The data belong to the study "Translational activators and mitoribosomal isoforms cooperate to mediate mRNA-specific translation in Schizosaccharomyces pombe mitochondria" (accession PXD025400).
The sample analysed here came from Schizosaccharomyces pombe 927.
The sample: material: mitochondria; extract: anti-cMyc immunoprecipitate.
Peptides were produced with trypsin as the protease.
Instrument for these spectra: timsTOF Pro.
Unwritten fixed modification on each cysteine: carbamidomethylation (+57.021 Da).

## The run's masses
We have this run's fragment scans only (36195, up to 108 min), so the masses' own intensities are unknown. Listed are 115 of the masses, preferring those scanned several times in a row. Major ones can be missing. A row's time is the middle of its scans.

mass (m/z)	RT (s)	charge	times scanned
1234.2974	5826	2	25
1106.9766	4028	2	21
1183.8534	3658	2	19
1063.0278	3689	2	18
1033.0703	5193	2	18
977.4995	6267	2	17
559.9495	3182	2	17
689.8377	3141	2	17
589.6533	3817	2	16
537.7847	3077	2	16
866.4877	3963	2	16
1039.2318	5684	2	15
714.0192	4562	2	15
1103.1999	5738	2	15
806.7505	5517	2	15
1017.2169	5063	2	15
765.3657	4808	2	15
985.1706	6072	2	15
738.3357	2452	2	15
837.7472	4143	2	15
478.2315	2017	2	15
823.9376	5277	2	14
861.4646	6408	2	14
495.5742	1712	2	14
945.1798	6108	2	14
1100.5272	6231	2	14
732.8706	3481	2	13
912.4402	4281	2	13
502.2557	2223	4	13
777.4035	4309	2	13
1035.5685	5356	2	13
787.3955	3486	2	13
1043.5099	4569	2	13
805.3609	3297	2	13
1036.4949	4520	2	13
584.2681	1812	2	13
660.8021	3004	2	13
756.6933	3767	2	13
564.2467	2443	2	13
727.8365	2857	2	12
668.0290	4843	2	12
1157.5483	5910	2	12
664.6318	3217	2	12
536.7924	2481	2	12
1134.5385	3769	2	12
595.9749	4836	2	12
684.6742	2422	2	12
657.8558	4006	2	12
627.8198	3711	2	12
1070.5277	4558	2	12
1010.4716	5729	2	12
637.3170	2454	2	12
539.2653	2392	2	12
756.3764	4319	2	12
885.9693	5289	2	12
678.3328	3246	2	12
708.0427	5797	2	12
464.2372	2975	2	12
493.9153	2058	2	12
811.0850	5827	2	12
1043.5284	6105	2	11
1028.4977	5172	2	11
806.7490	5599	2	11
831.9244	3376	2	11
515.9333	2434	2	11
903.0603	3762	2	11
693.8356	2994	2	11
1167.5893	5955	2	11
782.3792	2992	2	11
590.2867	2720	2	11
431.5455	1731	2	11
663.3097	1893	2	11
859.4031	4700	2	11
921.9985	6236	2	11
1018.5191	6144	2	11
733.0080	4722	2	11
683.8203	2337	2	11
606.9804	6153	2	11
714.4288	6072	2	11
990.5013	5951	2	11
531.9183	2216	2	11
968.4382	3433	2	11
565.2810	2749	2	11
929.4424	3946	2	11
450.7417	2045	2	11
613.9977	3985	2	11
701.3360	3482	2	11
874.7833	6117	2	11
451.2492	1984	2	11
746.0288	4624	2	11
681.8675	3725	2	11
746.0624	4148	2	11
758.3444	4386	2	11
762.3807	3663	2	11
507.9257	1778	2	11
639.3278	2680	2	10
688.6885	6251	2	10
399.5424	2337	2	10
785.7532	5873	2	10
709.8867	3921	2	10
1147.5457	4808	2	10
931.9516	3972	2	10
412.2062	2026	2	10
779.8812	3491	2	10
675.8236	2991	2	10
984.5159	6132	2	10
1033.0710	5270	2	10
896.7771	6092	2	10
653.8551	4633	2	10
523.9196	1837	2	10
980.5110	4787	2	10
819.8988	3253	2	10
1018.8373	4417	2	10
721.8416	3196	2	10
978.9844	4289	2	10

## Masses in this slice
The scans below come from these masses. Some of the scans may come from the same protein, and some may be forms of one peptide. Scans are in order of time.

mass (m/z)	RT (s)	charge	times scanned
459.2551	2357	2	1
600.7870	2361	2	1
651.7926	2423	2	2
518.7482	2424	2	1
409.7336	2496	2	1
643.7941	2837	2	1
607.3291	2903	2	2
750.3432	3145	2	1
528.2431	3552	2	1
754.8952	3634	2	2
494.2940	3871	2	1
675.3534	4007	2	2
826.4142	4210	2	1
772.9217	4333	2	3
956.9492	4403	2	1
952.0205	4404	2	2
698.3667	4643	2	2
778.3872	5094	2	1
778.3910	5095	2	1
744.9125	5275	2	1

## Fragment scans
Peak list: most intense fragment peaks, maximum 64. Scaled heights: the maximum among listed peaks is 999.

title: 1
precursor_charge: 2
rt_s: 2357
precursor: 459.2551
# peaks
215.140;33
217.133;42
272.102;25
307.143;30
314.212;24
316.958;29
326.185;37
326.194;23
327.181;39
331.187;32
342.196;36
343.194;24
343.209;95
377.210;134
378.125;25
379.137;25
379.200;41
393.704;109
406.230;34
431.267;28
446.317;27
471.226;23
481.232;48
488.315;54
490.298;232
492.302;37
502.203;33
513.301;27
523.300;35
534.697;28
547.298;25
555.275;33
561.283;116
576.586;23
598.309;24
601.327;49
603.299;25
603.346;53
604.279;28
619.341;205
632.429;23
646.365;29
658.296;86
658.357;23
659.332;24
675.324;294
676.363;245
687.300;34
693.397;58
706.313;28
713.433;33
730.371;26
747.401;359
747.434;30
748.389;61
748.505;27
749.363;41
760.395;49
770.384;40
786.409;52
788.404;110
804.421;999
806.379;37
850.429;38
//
Fragment matches:
m/z 377.210: y3+
m/z 490.298: y4+
m/z 619.341: y5+
m/z 676.363: y6+
m/z 747.401: y7+
m/z 804.421: y8+
m/z 601.327: y5-H2O+
m/z 658.357: y6-H2O+
m/z 659.332: y6-NH3+
m/z 730.371: y7-NH3+
m/z 786.409: y8-H2O+
m/z 393.704: y8-H2O++
m/z 215.140: internal-IT
ID: LGAGEITTR (prob. 99%)
Probably mixed in: MLNSMPAR (2+), giving y3+ 343.209, y5+ 561.283, y6+ 675.324, y7+ 788.404

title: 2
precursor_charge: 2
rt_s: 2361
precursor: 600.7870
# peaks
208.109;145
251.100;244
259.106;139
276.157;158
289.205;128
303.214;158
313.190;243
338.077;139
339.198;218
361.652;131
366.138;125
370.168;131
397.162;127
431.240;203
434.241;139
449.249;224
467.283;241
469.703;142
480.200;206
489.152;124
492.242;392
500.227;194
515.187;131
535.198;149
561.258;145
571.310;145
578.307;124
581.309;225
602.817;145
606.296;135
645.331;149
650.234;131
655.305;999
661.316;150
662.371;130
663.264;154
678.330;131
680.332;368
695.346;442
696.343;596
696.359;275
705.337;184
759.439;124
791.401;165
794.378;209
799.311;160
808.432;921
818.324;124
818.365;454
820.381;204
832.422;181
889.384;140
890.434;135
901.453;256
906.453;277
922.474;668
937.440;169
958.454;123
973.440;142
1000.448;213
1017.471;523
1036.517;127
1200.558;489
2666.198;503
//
Fragment matches:
m/z 303.214: y2+
m/z 581.309: y4+
m/z 695.346: y5+
m/z 808.432: y6+
m/z 922.474: y7+
m/z 449.249: y3-NH3+
m/z 791.401: y6-NH3+
m/z 251.100: a2+
m/z 1200.558: parent+
ID: DYNINDYRK (prob. 99%)

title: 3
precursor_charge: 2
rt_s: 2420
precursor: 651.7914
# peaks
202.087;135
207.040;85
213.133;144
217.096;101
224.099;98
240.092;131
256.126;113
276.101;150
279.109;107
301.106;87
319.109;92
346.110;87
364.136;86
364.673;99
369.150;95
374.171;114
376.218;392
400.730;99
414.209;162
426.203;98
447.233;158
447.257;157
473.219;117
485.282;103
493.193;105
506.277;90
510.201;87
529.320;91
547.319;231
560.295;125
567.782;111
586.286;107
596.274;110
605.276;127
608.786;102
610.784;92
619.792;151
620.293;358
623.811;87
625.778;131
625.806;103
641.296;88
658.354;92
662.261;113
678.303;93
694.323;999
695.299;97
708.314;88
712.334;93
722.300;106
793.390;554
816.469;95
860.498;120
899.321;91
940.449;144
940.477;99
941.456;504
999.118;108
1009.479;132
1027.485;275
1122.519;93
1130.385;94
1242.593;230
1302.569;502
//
Fragment matches:
m/z 376.218: y4+
m/z 447.257: y5+
m/z 694.323: y7+
m/z 793.390: y8+
m/z 940.449: y9+
m/z 1027.485: y10+
m/z 276.101: b2+
m/z 510.201: b4+
m/z 1009.479: y10-H2O+
m/z 346.110: b3-NH3+
m/z 678.303: b6-H2O+
m/z 619.792: parent-CH4SO++
m/z 319.109: internal-SCA
ID: M[+15.9949]QSFVSCASAAK (prob. 99%)

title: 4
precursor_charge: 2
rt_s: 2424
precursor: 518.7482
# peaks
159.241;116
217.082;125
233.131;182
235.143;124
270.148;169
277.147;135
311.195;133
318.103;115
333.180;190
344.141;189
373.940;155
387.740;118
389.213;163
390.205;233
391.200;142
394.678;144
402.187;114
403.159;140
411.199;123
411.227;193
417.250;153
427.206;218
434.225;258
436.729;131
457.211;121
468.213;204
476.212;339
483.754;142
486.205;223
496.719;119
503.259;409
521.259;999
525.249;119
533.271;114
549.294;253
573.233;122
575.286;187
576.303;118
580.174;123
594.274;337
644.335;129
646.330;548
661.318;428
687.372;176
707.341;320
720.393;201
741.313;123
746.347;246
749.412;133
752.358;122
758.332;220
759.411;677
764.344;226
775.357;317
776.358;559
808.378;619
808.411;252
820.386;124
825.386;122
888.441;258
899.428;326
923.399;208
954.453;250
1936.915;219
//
Fragment matches:
m/z 333.180: y3+
m/z 434.225: y4+
m/z 521.259: y5+
m/z 707.341: y6+
m/z 808.378: y7+
m/z 923.399: y8+
ID: IDTWSTEGK (prob. 99%)

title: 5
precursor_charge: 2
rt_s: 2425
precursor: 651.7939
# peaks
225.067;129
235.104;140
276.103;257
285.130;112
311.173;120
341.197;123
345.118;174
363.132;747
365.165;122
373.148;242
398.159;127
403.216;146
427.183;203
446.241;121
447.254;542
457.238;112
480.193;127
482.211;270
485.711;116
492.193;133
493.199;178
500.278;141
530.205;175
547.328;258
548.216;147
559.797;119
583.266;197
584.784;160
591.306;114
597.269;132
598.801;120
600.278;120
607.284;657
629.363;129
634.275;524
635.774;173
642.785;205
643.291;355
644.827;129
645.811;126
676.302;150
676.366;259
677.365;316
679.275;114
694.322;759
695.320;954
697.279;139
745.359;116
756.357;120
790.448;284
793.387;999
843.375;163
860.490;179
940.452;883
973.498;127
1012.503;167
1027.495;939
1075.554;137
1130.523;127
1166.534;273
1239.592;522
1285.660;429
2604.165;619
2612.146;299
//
Same precursor as scan 3 and at about the same time. Shared peaks include scan 3's b2+, y5+, y7+, y8+, y9+ and y10+.
Fragment matches:
m/z 447.254: y5+
m/z 607.284: y6+
m/z 694.322: y7+
m/z 793.387: y8+
m/z 940.452: y9+
m/z 1027.495: y10+
m/z 276.103: b2+
m/z 363.132: b3+
m/z 676.302: y7-H2O+
m/z 345.118: b3-H2O+
m/z 492.193: b4-H2O+
m/z 679.275: b6-NH3+
m/z 642.785: parent-H2O++
m/z 643.291: parent-NH3++
ID: M[+15.9949]QSFVSCASAAK (prob. 99%)

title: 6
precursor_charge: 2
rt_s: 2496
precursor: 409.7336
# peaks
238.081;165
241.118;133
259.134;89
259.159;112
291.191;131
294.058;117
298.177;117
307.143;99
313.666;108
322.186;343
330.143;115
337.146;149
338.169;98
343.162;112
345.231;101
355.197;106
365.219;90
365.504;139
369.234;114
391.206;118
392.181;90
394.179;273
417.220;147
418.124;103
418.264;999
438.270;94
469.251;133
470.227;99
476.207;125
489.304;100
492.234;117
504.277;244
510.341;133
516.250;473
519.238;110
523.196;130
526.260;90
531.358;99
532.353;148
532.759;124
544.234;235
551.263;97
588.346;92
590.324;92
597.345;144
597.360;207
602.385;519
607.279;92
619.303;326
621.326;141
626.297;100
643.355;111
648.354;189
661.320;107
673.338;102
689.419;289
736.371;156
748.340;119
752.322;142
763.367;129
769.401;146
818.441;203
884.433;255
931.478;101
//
Fragment matches:
m/z 418.264: y4+
m/z 531.358: y5+
m/z 602.385: y6+
m/z 689.419: y7+
ID: ESAIASLK (prob. 80%)

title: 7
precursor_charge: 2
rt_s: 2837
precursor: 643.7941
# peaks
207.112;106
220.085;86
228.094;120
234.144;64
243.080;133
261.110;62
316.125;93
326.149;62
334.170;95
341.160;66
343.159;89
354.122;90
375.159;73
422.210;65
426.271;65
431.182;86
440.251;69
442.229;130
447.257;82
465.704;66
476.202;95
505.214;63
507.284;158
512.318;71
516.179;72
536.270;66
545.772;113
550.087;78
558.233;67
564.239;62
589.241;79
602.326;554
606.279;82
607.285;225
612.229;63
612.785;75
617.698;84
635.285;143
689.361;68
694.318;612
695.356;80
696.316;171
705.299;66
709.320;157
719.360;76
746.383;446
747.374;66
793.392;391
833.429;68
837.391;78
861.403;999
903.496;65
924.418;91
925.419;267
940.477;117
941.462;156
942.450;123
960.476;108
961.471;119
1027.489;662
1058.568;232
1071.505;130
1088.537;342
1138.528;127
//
Compared with scan 3, this peptide measures about 15.99 Da lighter. The peaks in common include scan 3's y5+, y7+, y8+ and y10+.
Fragment matches:
m/z 447.257: y5+
m/z 607.285: y6+
m/z 694.318: y7+
m/z 793.392: y8+
m/z 1027.489: y10+
m/z 1138.528: y11-NH3+
m/z 243.080: b2-NH3+
m/z 476.202: b4-H2O+
m/z 635.285: parent-NH3++
ID: MQSFVSCASAAK (prob. 90%)

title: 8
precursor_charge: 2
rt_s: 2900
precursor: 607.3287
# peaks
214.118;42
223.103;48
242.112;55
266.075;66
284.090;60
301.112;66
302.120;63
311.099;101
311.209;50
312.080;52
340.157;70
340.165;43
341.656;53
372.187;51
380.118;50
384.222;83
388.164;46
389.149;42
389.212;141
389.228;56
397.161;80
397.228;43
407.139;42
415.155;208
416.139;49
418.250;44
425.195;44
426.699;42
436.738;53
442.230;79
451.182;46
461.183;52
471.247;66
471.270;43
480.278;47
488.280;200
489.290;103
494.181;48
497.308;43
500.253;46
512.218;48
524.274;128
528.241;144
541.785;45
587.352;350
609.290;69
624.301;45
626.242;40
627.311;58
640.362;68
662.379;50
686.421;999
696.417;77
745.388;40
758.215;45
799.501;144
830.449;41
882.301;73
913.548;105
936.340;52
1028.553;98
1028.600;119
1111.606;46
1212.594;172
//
Fragment matches:
m/z 389.212: y4+
m/z 488.280: y5+
m/z 587.352: y6+
m/z 686.421: y7+
m/z 799.501: y8+
m/z 913.548: y9+
m/z 1028.553: y10+
m/z 301.112: b3+
m/z 415.155: b4+
m/z 528.241: b5+
m/z 627.311: b6+
m/z 372.187: y4-NH3+
m/z 471.247: y5-NH3+
m/z 284.090: b3-NH3+
m/z 609.290: b6-H2O+
m/z 214.118: internal-VN
m/z 384.222: internal-VVNA
m/z 442.230: internal-DNIV
ID: NADNIVVVNAGK (prob. 99%)

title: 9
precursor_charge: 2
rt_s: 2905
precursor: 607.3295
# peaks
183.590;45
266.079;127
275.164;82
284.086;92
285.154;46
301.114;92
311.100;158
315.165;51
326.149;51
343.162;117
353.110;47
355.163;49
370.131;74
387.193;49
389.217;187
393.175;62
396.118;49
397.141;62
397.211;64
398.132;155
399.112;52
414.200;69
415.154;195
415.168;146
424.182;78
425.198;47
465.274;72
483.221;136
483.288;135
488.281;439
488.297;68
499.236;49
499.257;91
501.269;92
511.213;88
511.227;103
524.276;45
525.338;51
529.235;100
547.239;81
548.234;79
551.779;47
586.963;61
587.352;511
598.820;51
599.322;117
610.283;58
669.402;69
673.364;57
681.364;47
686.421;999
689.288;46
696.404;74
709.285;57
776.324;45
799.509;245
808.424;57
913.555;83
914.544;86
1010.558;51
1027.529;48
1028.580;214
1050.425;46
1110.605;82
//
Same precursor as scan 8 and at about the same time. Shared peaks include that scan's b3+, b4+, y4+, y5+, y6+, y7+, y8+ and y9+.
Fragment matches:
m/z 389.217: y4+
m/z 488.281: y5+
m/z 587.352: y6+
m/z 686.421: y7+
m/z 799.509: y8+
m/z 913.555: y9+
m/z 1028.580: y10+
m/z 301.114: b3+
m/z 415.154: b4+
m/z 669.402: y7-NH3+
m/z 1010.558: y10-H2O+
m/z 284.086: b3-NH3+
m/z 397.141: b4-H2O+
m/z 398.132: b4-NH3+
m/z 511.213: b5-NH3+
m/z 610.283: b6-NH3+
m/z 808.424: b8-NH3+
m/z 598.820: parent-NH3++
m/z 285.154: internal-VNA
m/z 343.162: internal-DNI
m/z 414.200: internal-ADNI
ID: NADNIVVVNAGK (prob. 99%)

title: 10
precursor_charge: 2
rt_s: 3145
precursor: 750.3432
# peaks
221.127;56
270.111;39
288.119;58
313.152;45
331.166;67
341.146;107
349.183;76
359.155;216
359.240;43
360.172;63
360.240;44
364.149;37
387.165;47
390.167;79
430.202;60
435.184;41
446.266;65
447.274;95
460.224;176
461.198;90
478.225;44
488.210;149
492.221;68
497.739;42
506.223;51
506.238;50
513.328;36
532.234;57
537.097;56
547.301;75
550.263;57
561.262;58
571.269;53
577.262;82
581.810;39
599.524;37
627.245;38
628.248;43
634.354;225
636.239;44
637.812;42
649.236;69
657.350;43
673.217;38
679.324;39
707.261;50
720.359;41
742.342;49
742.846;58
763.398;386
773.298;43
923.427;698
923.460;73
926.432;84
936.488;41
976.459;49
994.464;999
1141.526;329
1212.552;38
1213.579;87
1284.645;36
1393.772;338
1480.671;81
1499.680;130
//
Fragment matches:
m/z 359.240: y3+
m/z 446.266: y4+
m/z 634.354: y6+
m/z 763.398: y7+
m/z 923.427: y8+
m/z 994.464: y9+
m/z 497.739: y9++
m/z 1141.526: y10+
m/z 571.269: y10++
m/z 1212.552: y11+
m/z 288.119: b3+
m/z 359.155: b4+
m/z 506.223: b5+
m/z 577.262: b6+
m/z 976.459: y9-H2O+
m/z 270.111: b3-H2O+
m/z 341.146: b4-H2O+
m/z 488.210: b5-H2O+
m/z 1499.680: parent+
ID: ESAAFACESTSAIR (prob. 99%)

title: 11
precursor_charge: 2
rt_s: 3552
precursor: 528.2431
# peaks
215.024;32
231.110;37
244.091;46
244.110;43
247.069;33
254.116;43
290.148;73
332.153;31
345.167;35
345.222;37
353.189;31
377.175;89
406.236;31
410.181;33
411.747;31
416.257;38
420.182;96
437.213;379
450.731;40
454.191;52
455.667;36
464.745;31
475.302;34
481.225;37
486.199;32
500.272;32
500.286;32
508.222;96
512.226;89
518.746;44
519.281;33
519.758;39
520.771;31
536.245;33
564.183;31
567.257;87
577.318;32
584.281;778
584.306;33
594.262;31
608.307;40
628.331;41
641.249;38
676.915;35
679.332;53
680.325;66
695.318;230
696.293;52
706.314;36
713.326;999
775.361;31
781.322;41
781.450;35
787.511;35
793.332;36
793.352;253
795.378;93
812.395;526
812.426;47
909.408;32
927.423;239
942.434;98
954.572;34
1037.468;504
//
Fragment matches:
m/z 290.148: y2+
m/z 437.213: y3+
m/z 584.281: y4+
m/z 713.326: y5+
m/z 812.395: y6+
m/z 927.423: y7+
m/z 244.091: b2+
m/z 420.182: y3-NH3+
m/z 567.257: y4-NH3+
m/z 695.318: y5-H2O+
m/z 696.293: y5-NH3+
m/z 795.378: y6-NH3+
m/z 909.408: y7-H2O+
m/z 454.191: b4-H2O+
ID: QDVEFFDR (prob. 99%)

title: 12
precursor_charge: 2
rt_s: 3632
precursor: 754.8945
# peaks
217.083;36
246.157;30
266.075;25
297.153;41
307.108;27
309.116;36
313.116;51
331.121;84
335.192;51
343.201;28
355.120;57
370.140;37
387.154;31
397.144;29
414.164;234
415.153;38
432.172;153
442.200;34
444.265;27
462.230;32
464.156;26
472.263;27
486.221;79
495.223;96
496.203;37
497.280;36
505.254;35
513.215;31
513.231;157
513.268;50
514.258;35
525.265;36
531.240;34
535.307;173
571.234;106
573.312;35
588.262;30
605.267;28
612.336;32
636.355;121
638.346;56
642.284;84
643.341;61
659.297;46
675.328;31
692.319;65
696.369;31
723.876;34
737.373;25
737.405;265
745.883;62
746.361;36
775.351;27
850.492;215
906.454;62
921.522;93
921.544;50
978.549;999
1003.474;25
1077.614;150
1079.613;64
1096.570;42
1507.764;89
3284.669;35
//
Fragment matches:
m/z 335.192: y3+
m/z 535.307: y5+
m/z 636.355: y6+
m/z 737.405: y7+
m/z 850.492: y8+
m/z 921.522: y9+
m/z 978.549: y10+
m/z 1077.614: y11+
m/z 217.083: b2+
m/z 331.121: b3+
m/z 432.172: b4+
m/z 531.240: b5+
m/z 588.262: b6+
m/z 659.297: b7+
m/z 638.346: y13-NH3++
m/z 313.116: b3-H2O+
m/z 414.164: b4-H2O+
m/z 513.231: b5-H2O+
m/z 571.234: b6-NH3+
m/z 745.883: parent-H2O++
ID: SENTVGAITTSLSTK (prob. 99%)

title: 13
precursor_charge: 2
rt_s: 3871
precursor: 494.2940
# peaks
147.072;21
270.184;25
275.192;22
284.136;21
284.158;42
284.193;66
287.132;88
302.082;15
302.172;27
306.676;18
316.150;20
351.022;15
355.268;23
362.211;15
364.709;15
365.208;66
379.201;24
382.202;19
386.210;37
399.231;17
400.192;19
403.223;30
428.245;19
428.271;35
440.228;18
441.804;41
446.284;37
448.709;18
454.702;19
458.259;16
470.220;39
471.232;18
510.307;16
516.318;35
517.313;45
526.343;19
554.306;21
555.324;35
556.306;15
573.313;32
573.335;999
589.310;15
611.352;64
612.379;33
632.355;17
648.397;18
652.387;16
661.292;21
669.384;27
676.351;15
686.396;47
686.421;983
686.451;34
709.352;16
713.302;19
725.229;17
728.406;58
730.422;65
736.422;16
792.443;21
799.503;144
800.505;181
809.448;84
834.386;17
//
Fragment matches:
m/z 516.318: y4+
m/z 573.335: y5+
m/z 686.421: y6+
m/z 799.503: y7+
m/z 302.172: b3+
m/z 287.132: y2-NH3+
m/z 555.324: y5-H2O+
m/z 556.306: y5-NH3+
m/z 284.158: b3-H2O+
ID: STIIGLVER (prob. 99%)

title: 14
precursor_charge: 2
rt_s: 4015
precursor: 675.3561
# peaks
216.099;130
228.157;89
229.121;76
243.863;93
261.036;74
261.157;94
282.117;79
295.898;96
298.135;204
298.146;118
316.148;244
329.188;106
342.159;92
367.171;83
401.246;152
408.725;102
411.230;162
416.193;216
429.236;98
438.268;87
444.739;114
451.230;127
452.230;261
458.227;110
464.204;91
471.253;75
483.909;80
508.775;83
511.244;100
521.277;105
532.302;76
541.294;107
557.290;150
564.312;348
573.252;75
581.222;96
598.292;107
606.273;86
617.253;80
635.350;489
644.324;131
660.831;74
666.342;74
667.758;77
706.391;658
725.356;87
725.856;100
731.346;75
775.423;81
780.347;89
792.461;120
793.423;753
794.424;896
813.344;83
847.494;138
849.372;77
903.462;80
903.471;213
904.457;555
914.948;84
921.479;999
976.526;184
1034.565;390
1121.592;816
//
Fragment matches:
m/z 451.230: y3+
m/z 564.312: y4+
m/z 635.350: y5+
m/z 706.391: y6+
m/z 793.423: y7+
m/z 921.479: y8+
m/z 1034.565: y9+
m/z 1121.592: y10+
m/z 229.121: b2+
m/z 316.148: b3+
m/z 429.236: b4+
m/z 557.290: b5+
m/z 644.324: b6+
m/z 775.423: y7-H2O+
m/z 903.471: y8-H2O+
m/z 904.457: y8-NH3+
m/z 452.230: y8-H2O++
m/z 508.775: y9-H2O++
m/z 298.135: b3-H2O+
m/z 411.230: b4-H2O+
m/z 666.342: parent-H2O++
m/z 216.099: internal-QS
m/z 458.227: internal-ESLQ
ID: VESLQSAAIEFR (prob. 99%)

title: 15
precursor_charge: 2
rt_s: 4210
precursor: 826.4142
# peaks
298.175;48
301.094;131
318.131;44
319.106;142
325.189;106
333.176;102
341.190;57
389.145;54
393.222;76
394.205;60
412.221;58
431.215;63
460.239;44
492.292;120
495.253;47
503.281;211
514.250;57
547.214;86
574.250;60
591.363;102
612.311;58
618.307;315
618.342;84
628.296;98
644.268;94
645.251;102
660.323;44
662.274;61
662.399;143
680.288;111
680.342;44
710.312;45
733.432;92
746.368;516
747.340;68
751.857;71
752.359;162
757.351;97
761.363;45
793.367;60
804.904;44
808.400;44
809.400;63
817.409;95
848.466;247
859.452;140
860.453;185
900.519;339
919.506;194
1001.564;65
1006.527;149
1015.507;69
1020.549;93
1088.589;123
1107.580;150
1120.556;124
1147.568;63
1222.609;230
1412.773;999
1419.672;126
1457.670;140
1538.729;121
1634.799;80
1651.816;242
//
Fragment matches:
m/z 333.176: y3+
m/z 503.281: y5+
m/z 618.307: y6+
m/z 746.368: y7+
m/z 859.452: y8+
m/z 1006.527: y9+
m/z 1120.556: y10+
m/z 1538.729: y14+
m/z 431.215: b4+
m/z 793.367: b7+
m/z 495.253: y9-NH3++
m/z 1419.672: y13-H2O+
m/z 761.363: y14-NH3++
m/z 298.175: b3-H2O+
m/z 514.250: b5-H2O+
m/z 628.296: b6-H2O+
m/z 817.409: parent-H2O++
m/z 1651.816: parent+
m/z 318.131: internal-TTD
ID: ITTDTNFIQDGLGEK (prob. 99%)
Probably mixed in: ASCIDSTADAAVVFAR (2+), giving b3+ 319.106, y3+ 393.222, y4+ 492.292, b5+ 547.214, y5+ 591.363, y6+ 662.399, y7+ 733.432, y8+ 848.466, y10+ 1020.549, y11+ 1107.580, y12+ 1222.609

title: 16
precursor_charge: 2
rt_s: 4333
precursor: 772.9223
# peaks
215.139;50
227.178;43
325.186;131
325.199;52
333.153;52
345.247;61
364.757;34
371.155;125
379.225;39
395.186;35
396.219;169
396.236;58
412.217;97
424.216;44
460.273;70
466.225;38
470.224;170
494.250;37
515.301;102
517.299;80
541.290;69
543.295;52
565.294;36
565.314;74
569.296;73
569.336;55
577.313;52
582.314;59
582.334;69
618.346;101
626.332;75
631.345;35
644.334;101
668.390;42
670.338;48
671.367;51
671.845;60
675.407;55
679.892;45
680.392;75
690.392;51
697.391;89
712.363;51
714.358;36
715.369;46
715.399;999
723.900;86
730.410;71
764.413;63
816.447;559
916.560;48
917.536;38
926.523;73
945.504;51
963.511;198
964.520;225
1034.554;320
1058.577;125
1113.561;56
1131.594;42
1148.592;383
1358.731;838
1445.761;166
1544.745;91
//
Fragment matches:
m/z 345.247: y3+
m/z 460.273: y4+
m/z 517.299: y5+
m/z 618.346: y6+
m/z 715.399: y7+
m/z 816.447: y8+
m/z 963.511: y9+
m/z 1034.554: y10+
m/z 1148.592: y11+
m/z 631.345: y12++
m/z 1358.731: y13+
m/z 1445.761: y14+
m/z 582.334: b6+
m/z 697.391: y7-H2O+
m/z 945.504: y9-H2O+
m/z 671.367: y13-NH3++
m/z 565.294: b6-NH3+
m/z 712.363: b7-NH3+
m/z 764.413: parent-NH3++
m/z 325.186: internal-PIN
m/z 333.153: internal-NAF
m/z 371.155: internal-PTGD
m/z 412.217: internal-SPIN
m/z 470.224: internal-PTGDV
m/z 543.295: internal-PINAF
m/z 569.296: internal-PTGDVV
m/z 964.520: y9+ isotope
ID: VSPINAFTPTGDVVK (prob. 99%)

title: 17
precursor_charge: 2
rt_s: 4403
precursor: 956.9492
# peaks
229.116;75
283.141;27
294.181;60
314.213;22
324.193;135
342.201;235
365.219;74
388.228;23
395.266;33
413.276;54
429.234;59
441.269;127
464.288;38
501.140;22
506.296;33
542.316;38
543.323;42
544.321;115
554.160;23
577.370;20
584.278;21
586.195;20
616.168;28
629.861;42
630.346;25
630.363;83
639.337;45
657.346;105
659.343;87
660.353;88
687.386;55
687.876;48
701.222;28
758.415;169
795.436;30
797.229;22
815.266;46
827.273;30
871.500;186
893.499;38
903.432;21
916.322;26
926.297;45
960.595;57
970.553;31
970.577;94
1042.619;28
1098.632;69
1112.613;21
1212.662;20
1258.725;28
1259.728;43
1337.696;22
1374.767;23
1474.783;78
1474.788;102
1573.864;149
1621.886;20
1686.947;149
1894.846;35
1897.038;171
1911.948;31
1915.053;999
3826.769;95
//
Fragment matches:
m/z 388.228: y3+
m/z 544.321: y5+
m/z 659.343: y6+
m/z 758.415: y7+
m/z 871.500: y8+
m/z 970.577: y9+
m/z 1098.632: y11+
m/z 1212.662: y12+
m/z 586.195: b4+
m/z 701.222: b5+
m/z 815.266: b6+
m/z 926.297: b8-NH3+
m/z 283.141: a2+
ID: FYDCDNGAVLVDGVNVR (prob. 99%)

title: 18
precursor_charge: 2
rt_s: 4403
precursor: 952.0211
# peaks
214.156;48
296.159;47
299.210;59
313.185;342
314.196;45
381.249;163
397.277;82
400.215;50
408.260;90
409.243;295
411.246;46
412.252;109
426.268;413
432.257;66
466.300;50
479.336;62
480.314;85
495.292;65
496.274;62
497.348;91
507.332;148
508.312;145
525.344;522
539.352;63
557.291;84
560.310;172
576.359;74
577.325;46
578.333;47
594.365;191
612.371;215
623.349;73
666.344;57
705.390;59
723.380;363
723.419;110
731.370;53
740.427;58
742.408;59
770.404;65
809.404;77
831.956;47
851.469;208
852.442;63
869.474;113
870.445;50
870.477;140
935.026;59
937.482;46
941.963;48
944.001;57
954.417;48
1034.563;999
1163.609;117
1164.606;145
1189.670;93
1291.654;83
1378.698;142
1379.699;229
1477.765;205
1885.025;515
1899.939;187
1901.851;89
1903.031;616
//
Fragment matches:
m/z 432.257: y4+
m/z 560.310: y5+
m/z 723.380: y6+
m/z 1034.563: y9+
m/z 1163.609: y10+
m/z 1291.654: y11+
m/z 1378.698: y12+
m/z 1477.765: y13+
m/z 313.185: b3+
m/z 426.268: b4+
m/z 525.344: b5+
m/z 612.371: b6+
m/z 740.427: b7+
m/z 869.474: b8+
m/z 296.159: b3-NH3+
m/z 408.260: b4-H2O+
m/z 409.243: b4-NH3+
m/z 507.332: b5-H2O+
m/z 508.312: b5-NH3+
m/z 594.365: b6-H2O+
m/z 851.469: b8-H2O+
m/z 852.442: b8-NH3+
m/z 214.156: a2+
m/z 497.348: a5+
m/z 1903.031: parent+
m/z 1164.606: y10+ isotope
m/z 1379.699: y12+ isotope
ID: QIALVSQEPTLYQGTVR (prob. 99%)

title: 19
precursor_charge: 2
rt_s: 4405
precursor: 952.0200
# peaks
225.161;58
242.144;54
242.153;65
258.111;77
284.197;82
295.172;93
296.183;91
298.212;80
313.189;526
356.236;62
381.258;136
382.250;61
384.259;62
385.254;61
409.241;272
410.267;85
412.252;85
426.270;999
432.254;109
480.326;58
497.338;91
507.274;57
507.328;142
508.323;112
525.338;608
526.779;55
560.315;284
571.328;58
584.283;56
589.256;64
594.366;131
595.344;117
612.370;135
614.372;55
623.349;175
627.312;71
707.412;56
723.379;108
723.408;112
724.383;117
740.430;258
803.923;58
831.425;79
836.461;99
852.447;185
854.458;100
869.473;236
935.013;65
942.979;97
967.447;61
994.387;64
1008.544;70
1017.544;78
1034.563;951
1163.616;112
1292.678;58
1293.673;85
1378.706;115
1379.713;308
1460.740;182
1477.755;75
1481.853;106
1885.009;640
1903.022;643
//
Same precursor as scan 18 and at about the same time. Recurring here: scan 18's b8+, y4+, y5+, y6+, y9+, y10+, y12+ and y13+.
Fragment matches:
m/z 432.254: y4+
m/z 560.315: y5+
m/z 723.379: y6+
m/z 836.461: y7+
m/z 1034.563: y9+
m/z 1163.616: y10+
m/z 1378.706: y12+
m/z 1477.755: y13+
m/z 242.153: b2+
m/z 313.189: b3+
m/z 426.270: b4+
m/z 525.338: b5+
m/z 612.370: b6+
m/z 740.430: b7+
m/z 869.473: b8+
m/z 1017.544: y9-NH3+
m/z 1460.740: y13-NH3+
m/z 295.172: b3-H2O+
m/z 409.241: b4-NH3+
m/z 507.328: b5-H2O+
m/z 594.366: b6-H2O+
m/z 595.344: b6-NH3+
m/z 723.408: b7-NH3+
m/z 852.447: b8-NH3+
m/z 1903.022: parent+
m/z 258.111: internal-QE
m/z 284.197: internal-ALV
m/z 298.212: internal-IAL
ID: QIALVSQEPTLYQGTVR (prob. 99%)

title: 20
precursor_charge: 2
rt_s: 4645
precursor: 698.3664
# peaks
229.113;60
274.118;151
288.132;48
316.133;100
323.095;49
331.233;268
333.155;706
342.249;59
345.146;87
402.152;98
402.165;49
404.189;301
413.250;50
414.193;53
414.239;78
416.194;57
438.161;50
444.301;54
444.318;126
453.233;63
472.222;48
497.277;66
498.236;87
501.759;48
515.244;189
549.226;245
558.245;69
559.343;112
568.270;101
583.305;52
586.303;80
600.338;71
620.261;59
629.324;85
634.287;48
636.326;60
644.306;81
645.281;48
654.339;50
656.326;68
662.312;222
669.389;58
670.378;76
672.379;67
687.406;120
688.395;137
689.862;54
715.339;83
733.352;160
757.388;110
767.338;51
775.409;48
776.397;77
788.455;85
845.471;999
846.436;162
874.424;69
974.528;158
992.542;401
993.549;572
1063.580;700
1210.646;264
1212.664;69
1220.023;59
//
Fragment matches:
m/z 331.233: y3+
m/z 444.318: y4+
m/z 559.343: y5+
m/z 687.406: y6+
m/z 788.455: y7+
m/z 845.471: y8+
m/z 992.542: y9+
m/z 1063.580: y10+
m/z 1210.646: y11+
m/z 333.155: b3+
m/z 404.189: b4+
m/z 669.389: y6-H2O+
m/z 670.378: y6-NH3+
m/z 414.239: y8-H2O++
m/z 974.528: y9-H2O+
m/z 316.133: b3-NH3+
m/z 689.862: parent-NH3++
m/z 402.165: internal-GTQD
ID: NAFAFGTQDILAK (prob. 99%)

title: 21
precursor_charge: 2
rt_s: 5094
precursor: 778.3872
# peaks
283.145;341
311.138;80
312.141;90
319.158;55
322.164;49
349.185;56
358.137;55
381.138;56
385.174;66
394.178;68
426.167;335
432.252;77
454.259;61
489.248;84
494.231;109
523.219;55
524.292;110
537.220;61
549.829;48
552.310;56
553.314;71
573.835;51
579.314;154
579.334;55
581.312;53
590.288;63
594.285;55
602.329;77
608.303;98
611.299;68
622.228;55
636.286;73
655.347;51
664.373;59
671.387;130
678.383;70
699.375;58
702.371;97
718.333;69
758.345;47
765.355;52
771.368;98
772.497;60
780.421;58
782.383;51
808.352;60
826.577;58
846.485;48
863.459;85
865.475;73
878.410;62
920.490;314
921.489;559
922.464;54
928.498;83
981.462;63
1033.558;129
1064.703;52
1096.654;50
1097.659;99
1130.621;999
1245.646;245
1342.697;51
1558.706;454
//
Fragment matches:
m/z 319.158: y3+
m/z 432.252: y4+
m/z 579.314: y5+
m/z 678.383: y6+
m/z 863.459: y8+
m/z 920.490: y9+
m/z 1033.558: y10+
m/z 1130.621: y11+
m/z 1245.646: y12+
m/z 311.138: b2+
m/z 426.167: b3+
m/z 523.219: b4+
m/z 878.410: b8+
m/z 283.145: a2+
m/z 552.310: internal-PIGGQV
ID: FYDPIGGQVFLDGK (prob. 99%)

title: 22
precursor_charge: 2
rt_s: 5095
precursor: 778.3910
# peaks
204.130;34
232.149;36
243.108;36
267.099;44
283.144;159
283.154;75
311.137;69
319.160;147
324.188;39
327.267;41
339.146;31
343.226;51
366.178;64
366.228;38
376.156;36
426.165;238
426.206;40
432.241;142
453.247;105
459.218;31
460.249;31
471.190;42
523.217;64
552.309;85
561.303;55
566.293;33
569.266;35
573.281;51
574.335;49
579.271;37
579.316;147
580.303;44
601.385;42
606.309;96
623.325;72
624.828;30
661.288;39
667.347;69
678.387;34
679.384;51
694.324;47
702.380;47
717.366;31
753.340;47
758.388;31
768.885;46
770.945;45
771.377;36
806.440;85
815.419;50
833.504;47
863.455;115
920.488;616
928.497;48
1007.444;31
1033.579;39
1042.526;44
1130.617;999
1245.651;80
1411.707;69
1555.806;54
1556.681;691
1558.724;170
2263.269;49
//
The same precursor as scan 21 and at about the same time. Recurring here: that scan's y4+, y5+, y6+, y8+, y9+, y10+, y11+ and y12+.
Fragment matches:
m/z 204.130: y2+
m/z 319.160: y3+
m/z 432.241: y4+
m/z 579.316: y5+
m/z 678.387: y6+
m/z 806.440: y7+
m/z 863.455: y8+
m/z 920.488: y9+
m/z 1033.579: y10+
m/z 1130.617: y11+
m/z 1245.651: y12+
m/z 623.325: y12++
m/z 311.137: b2+
m/z 426.165: b3+
m/z 523.217: b4+
m/z 561.303: y5-H2O+
m/z 283.144: a2+
m/z 243.108: internal-GGQ
m/z 453.247: internal-PIGGQ
m/z 552.309: internal-PIGGQV
ID: FYDPIGGQVFLDGK (prob. 99%)

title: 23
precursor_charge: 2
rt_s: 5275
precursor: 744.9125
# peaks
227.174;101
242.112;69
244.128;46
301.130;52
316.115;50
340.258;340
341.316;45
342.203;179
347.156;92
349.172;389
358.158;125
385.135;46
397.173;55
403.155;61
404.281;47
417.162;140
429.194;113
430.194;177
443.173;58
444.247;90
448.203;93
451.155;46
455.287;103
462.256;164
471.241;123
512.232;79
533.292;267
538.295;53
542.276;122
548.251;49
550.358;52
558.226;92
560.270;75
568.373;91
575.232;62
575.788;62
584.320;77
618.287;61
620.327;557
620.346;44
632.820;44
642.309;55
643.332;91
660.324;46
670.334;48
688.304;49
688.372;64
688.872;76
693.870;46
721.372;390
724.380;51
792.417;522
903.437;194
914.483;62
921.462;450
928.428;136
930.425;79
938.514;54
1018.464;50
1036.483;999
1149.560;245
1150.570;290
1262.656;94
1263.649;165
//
Fragment matches:
m/z 349.172: y3+
m/z 462.256: y4+
m/z 533.292: y5+
m/z 620.327: y6+
m/z 721.372: y7+
m/z 792.417: y8+
m/z 921.462: y9+
m/z 1036.483: y10+
m/z 1149.560: y11+
m/z 1262.656: y12+
m/z 688.372: y13++
m/z 227.174: b2+
m/z 340.258: b3+
m/z 568.373: b5+
m/z 444.247: y4-H2O+
m/z 903.437: y9-H2O+
m/z 1018.464: y10-H2O+
m/z 550.358: b5-H2O+
m/z 938.514: b9-H2O+
m/z 316.115: internal-DEA
m/z 342.203: internal-LLD
m/z 417.162: internal-DEAT
m/z 455.287: internal-LLLD
m/z 688.872: y13++ isotope
m/z 1150.570: y11+ isotope
ID: ILLLDEATSALDSK (prob. 99%)

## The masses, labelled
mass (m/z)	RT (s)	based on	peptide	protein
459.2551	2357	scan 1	LGAGEITTR	pmd1
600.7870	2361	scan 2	DYNINDYRK	pmd1
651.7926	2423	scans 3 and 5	M[+15.9949]QSFVSCASAAK	pmd1
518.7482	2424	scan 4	IDTWSTEGK	pmd1
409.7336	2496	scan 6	ESAIASLK (uncertain)	pmd1, if the peptide is right
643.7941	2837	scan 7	MQSFVSCASAAK	pmd1
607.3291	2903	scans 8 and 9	NADNIVVVNAGK	pmd1
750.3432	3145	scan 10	ESAAFACESTSAIR	pmd1
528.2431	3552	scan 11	QDVEFFDR	pmd1
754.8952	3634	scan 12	SENTVGAITTSLSTK	pmd1
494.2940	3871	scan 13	STIIGLVER	pmd1
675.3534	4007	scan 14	VESLQSAAIEFR	pmd1
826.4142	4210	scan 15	ITTDTNFIQDGLGEK	pmd1
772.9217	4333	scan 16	VSPINAFTPTGDVVK	pmd1
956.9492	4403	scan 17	FYDCDNGAVLVDGVNVR	pmd1
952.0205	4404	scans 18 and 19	QIALVSQEPTLYQGTVR	pmd1
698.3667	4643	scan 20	NAFAFGTQDILAK	pmd1
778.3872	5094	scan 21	FYDPIGGQVFLDGK	pmd1
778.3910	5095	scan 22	FYDPIGGQVFLDGK	pmd1
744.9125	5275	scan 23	ILLLDEATSALDSK	pmd1

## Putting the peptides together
- Scans 1, 2, 3, 4, 5, 7, 8, 9, 10, 11, 12, 13, 14, 15, 16, 17, 18, 19, 20, 21, 22 and 23: 17 peptides of Leptomycin B resistance protein pmd1 (pmd1, P36619). These scans cover residues 194-217, 291-303, 380-391, 400-414, 462-484, 588-601, 631-642, 882-904, 975-988, 1101-1109, 1111-1122 and 1170-1212 of its 1362 residues. Scan 6 may belong here too.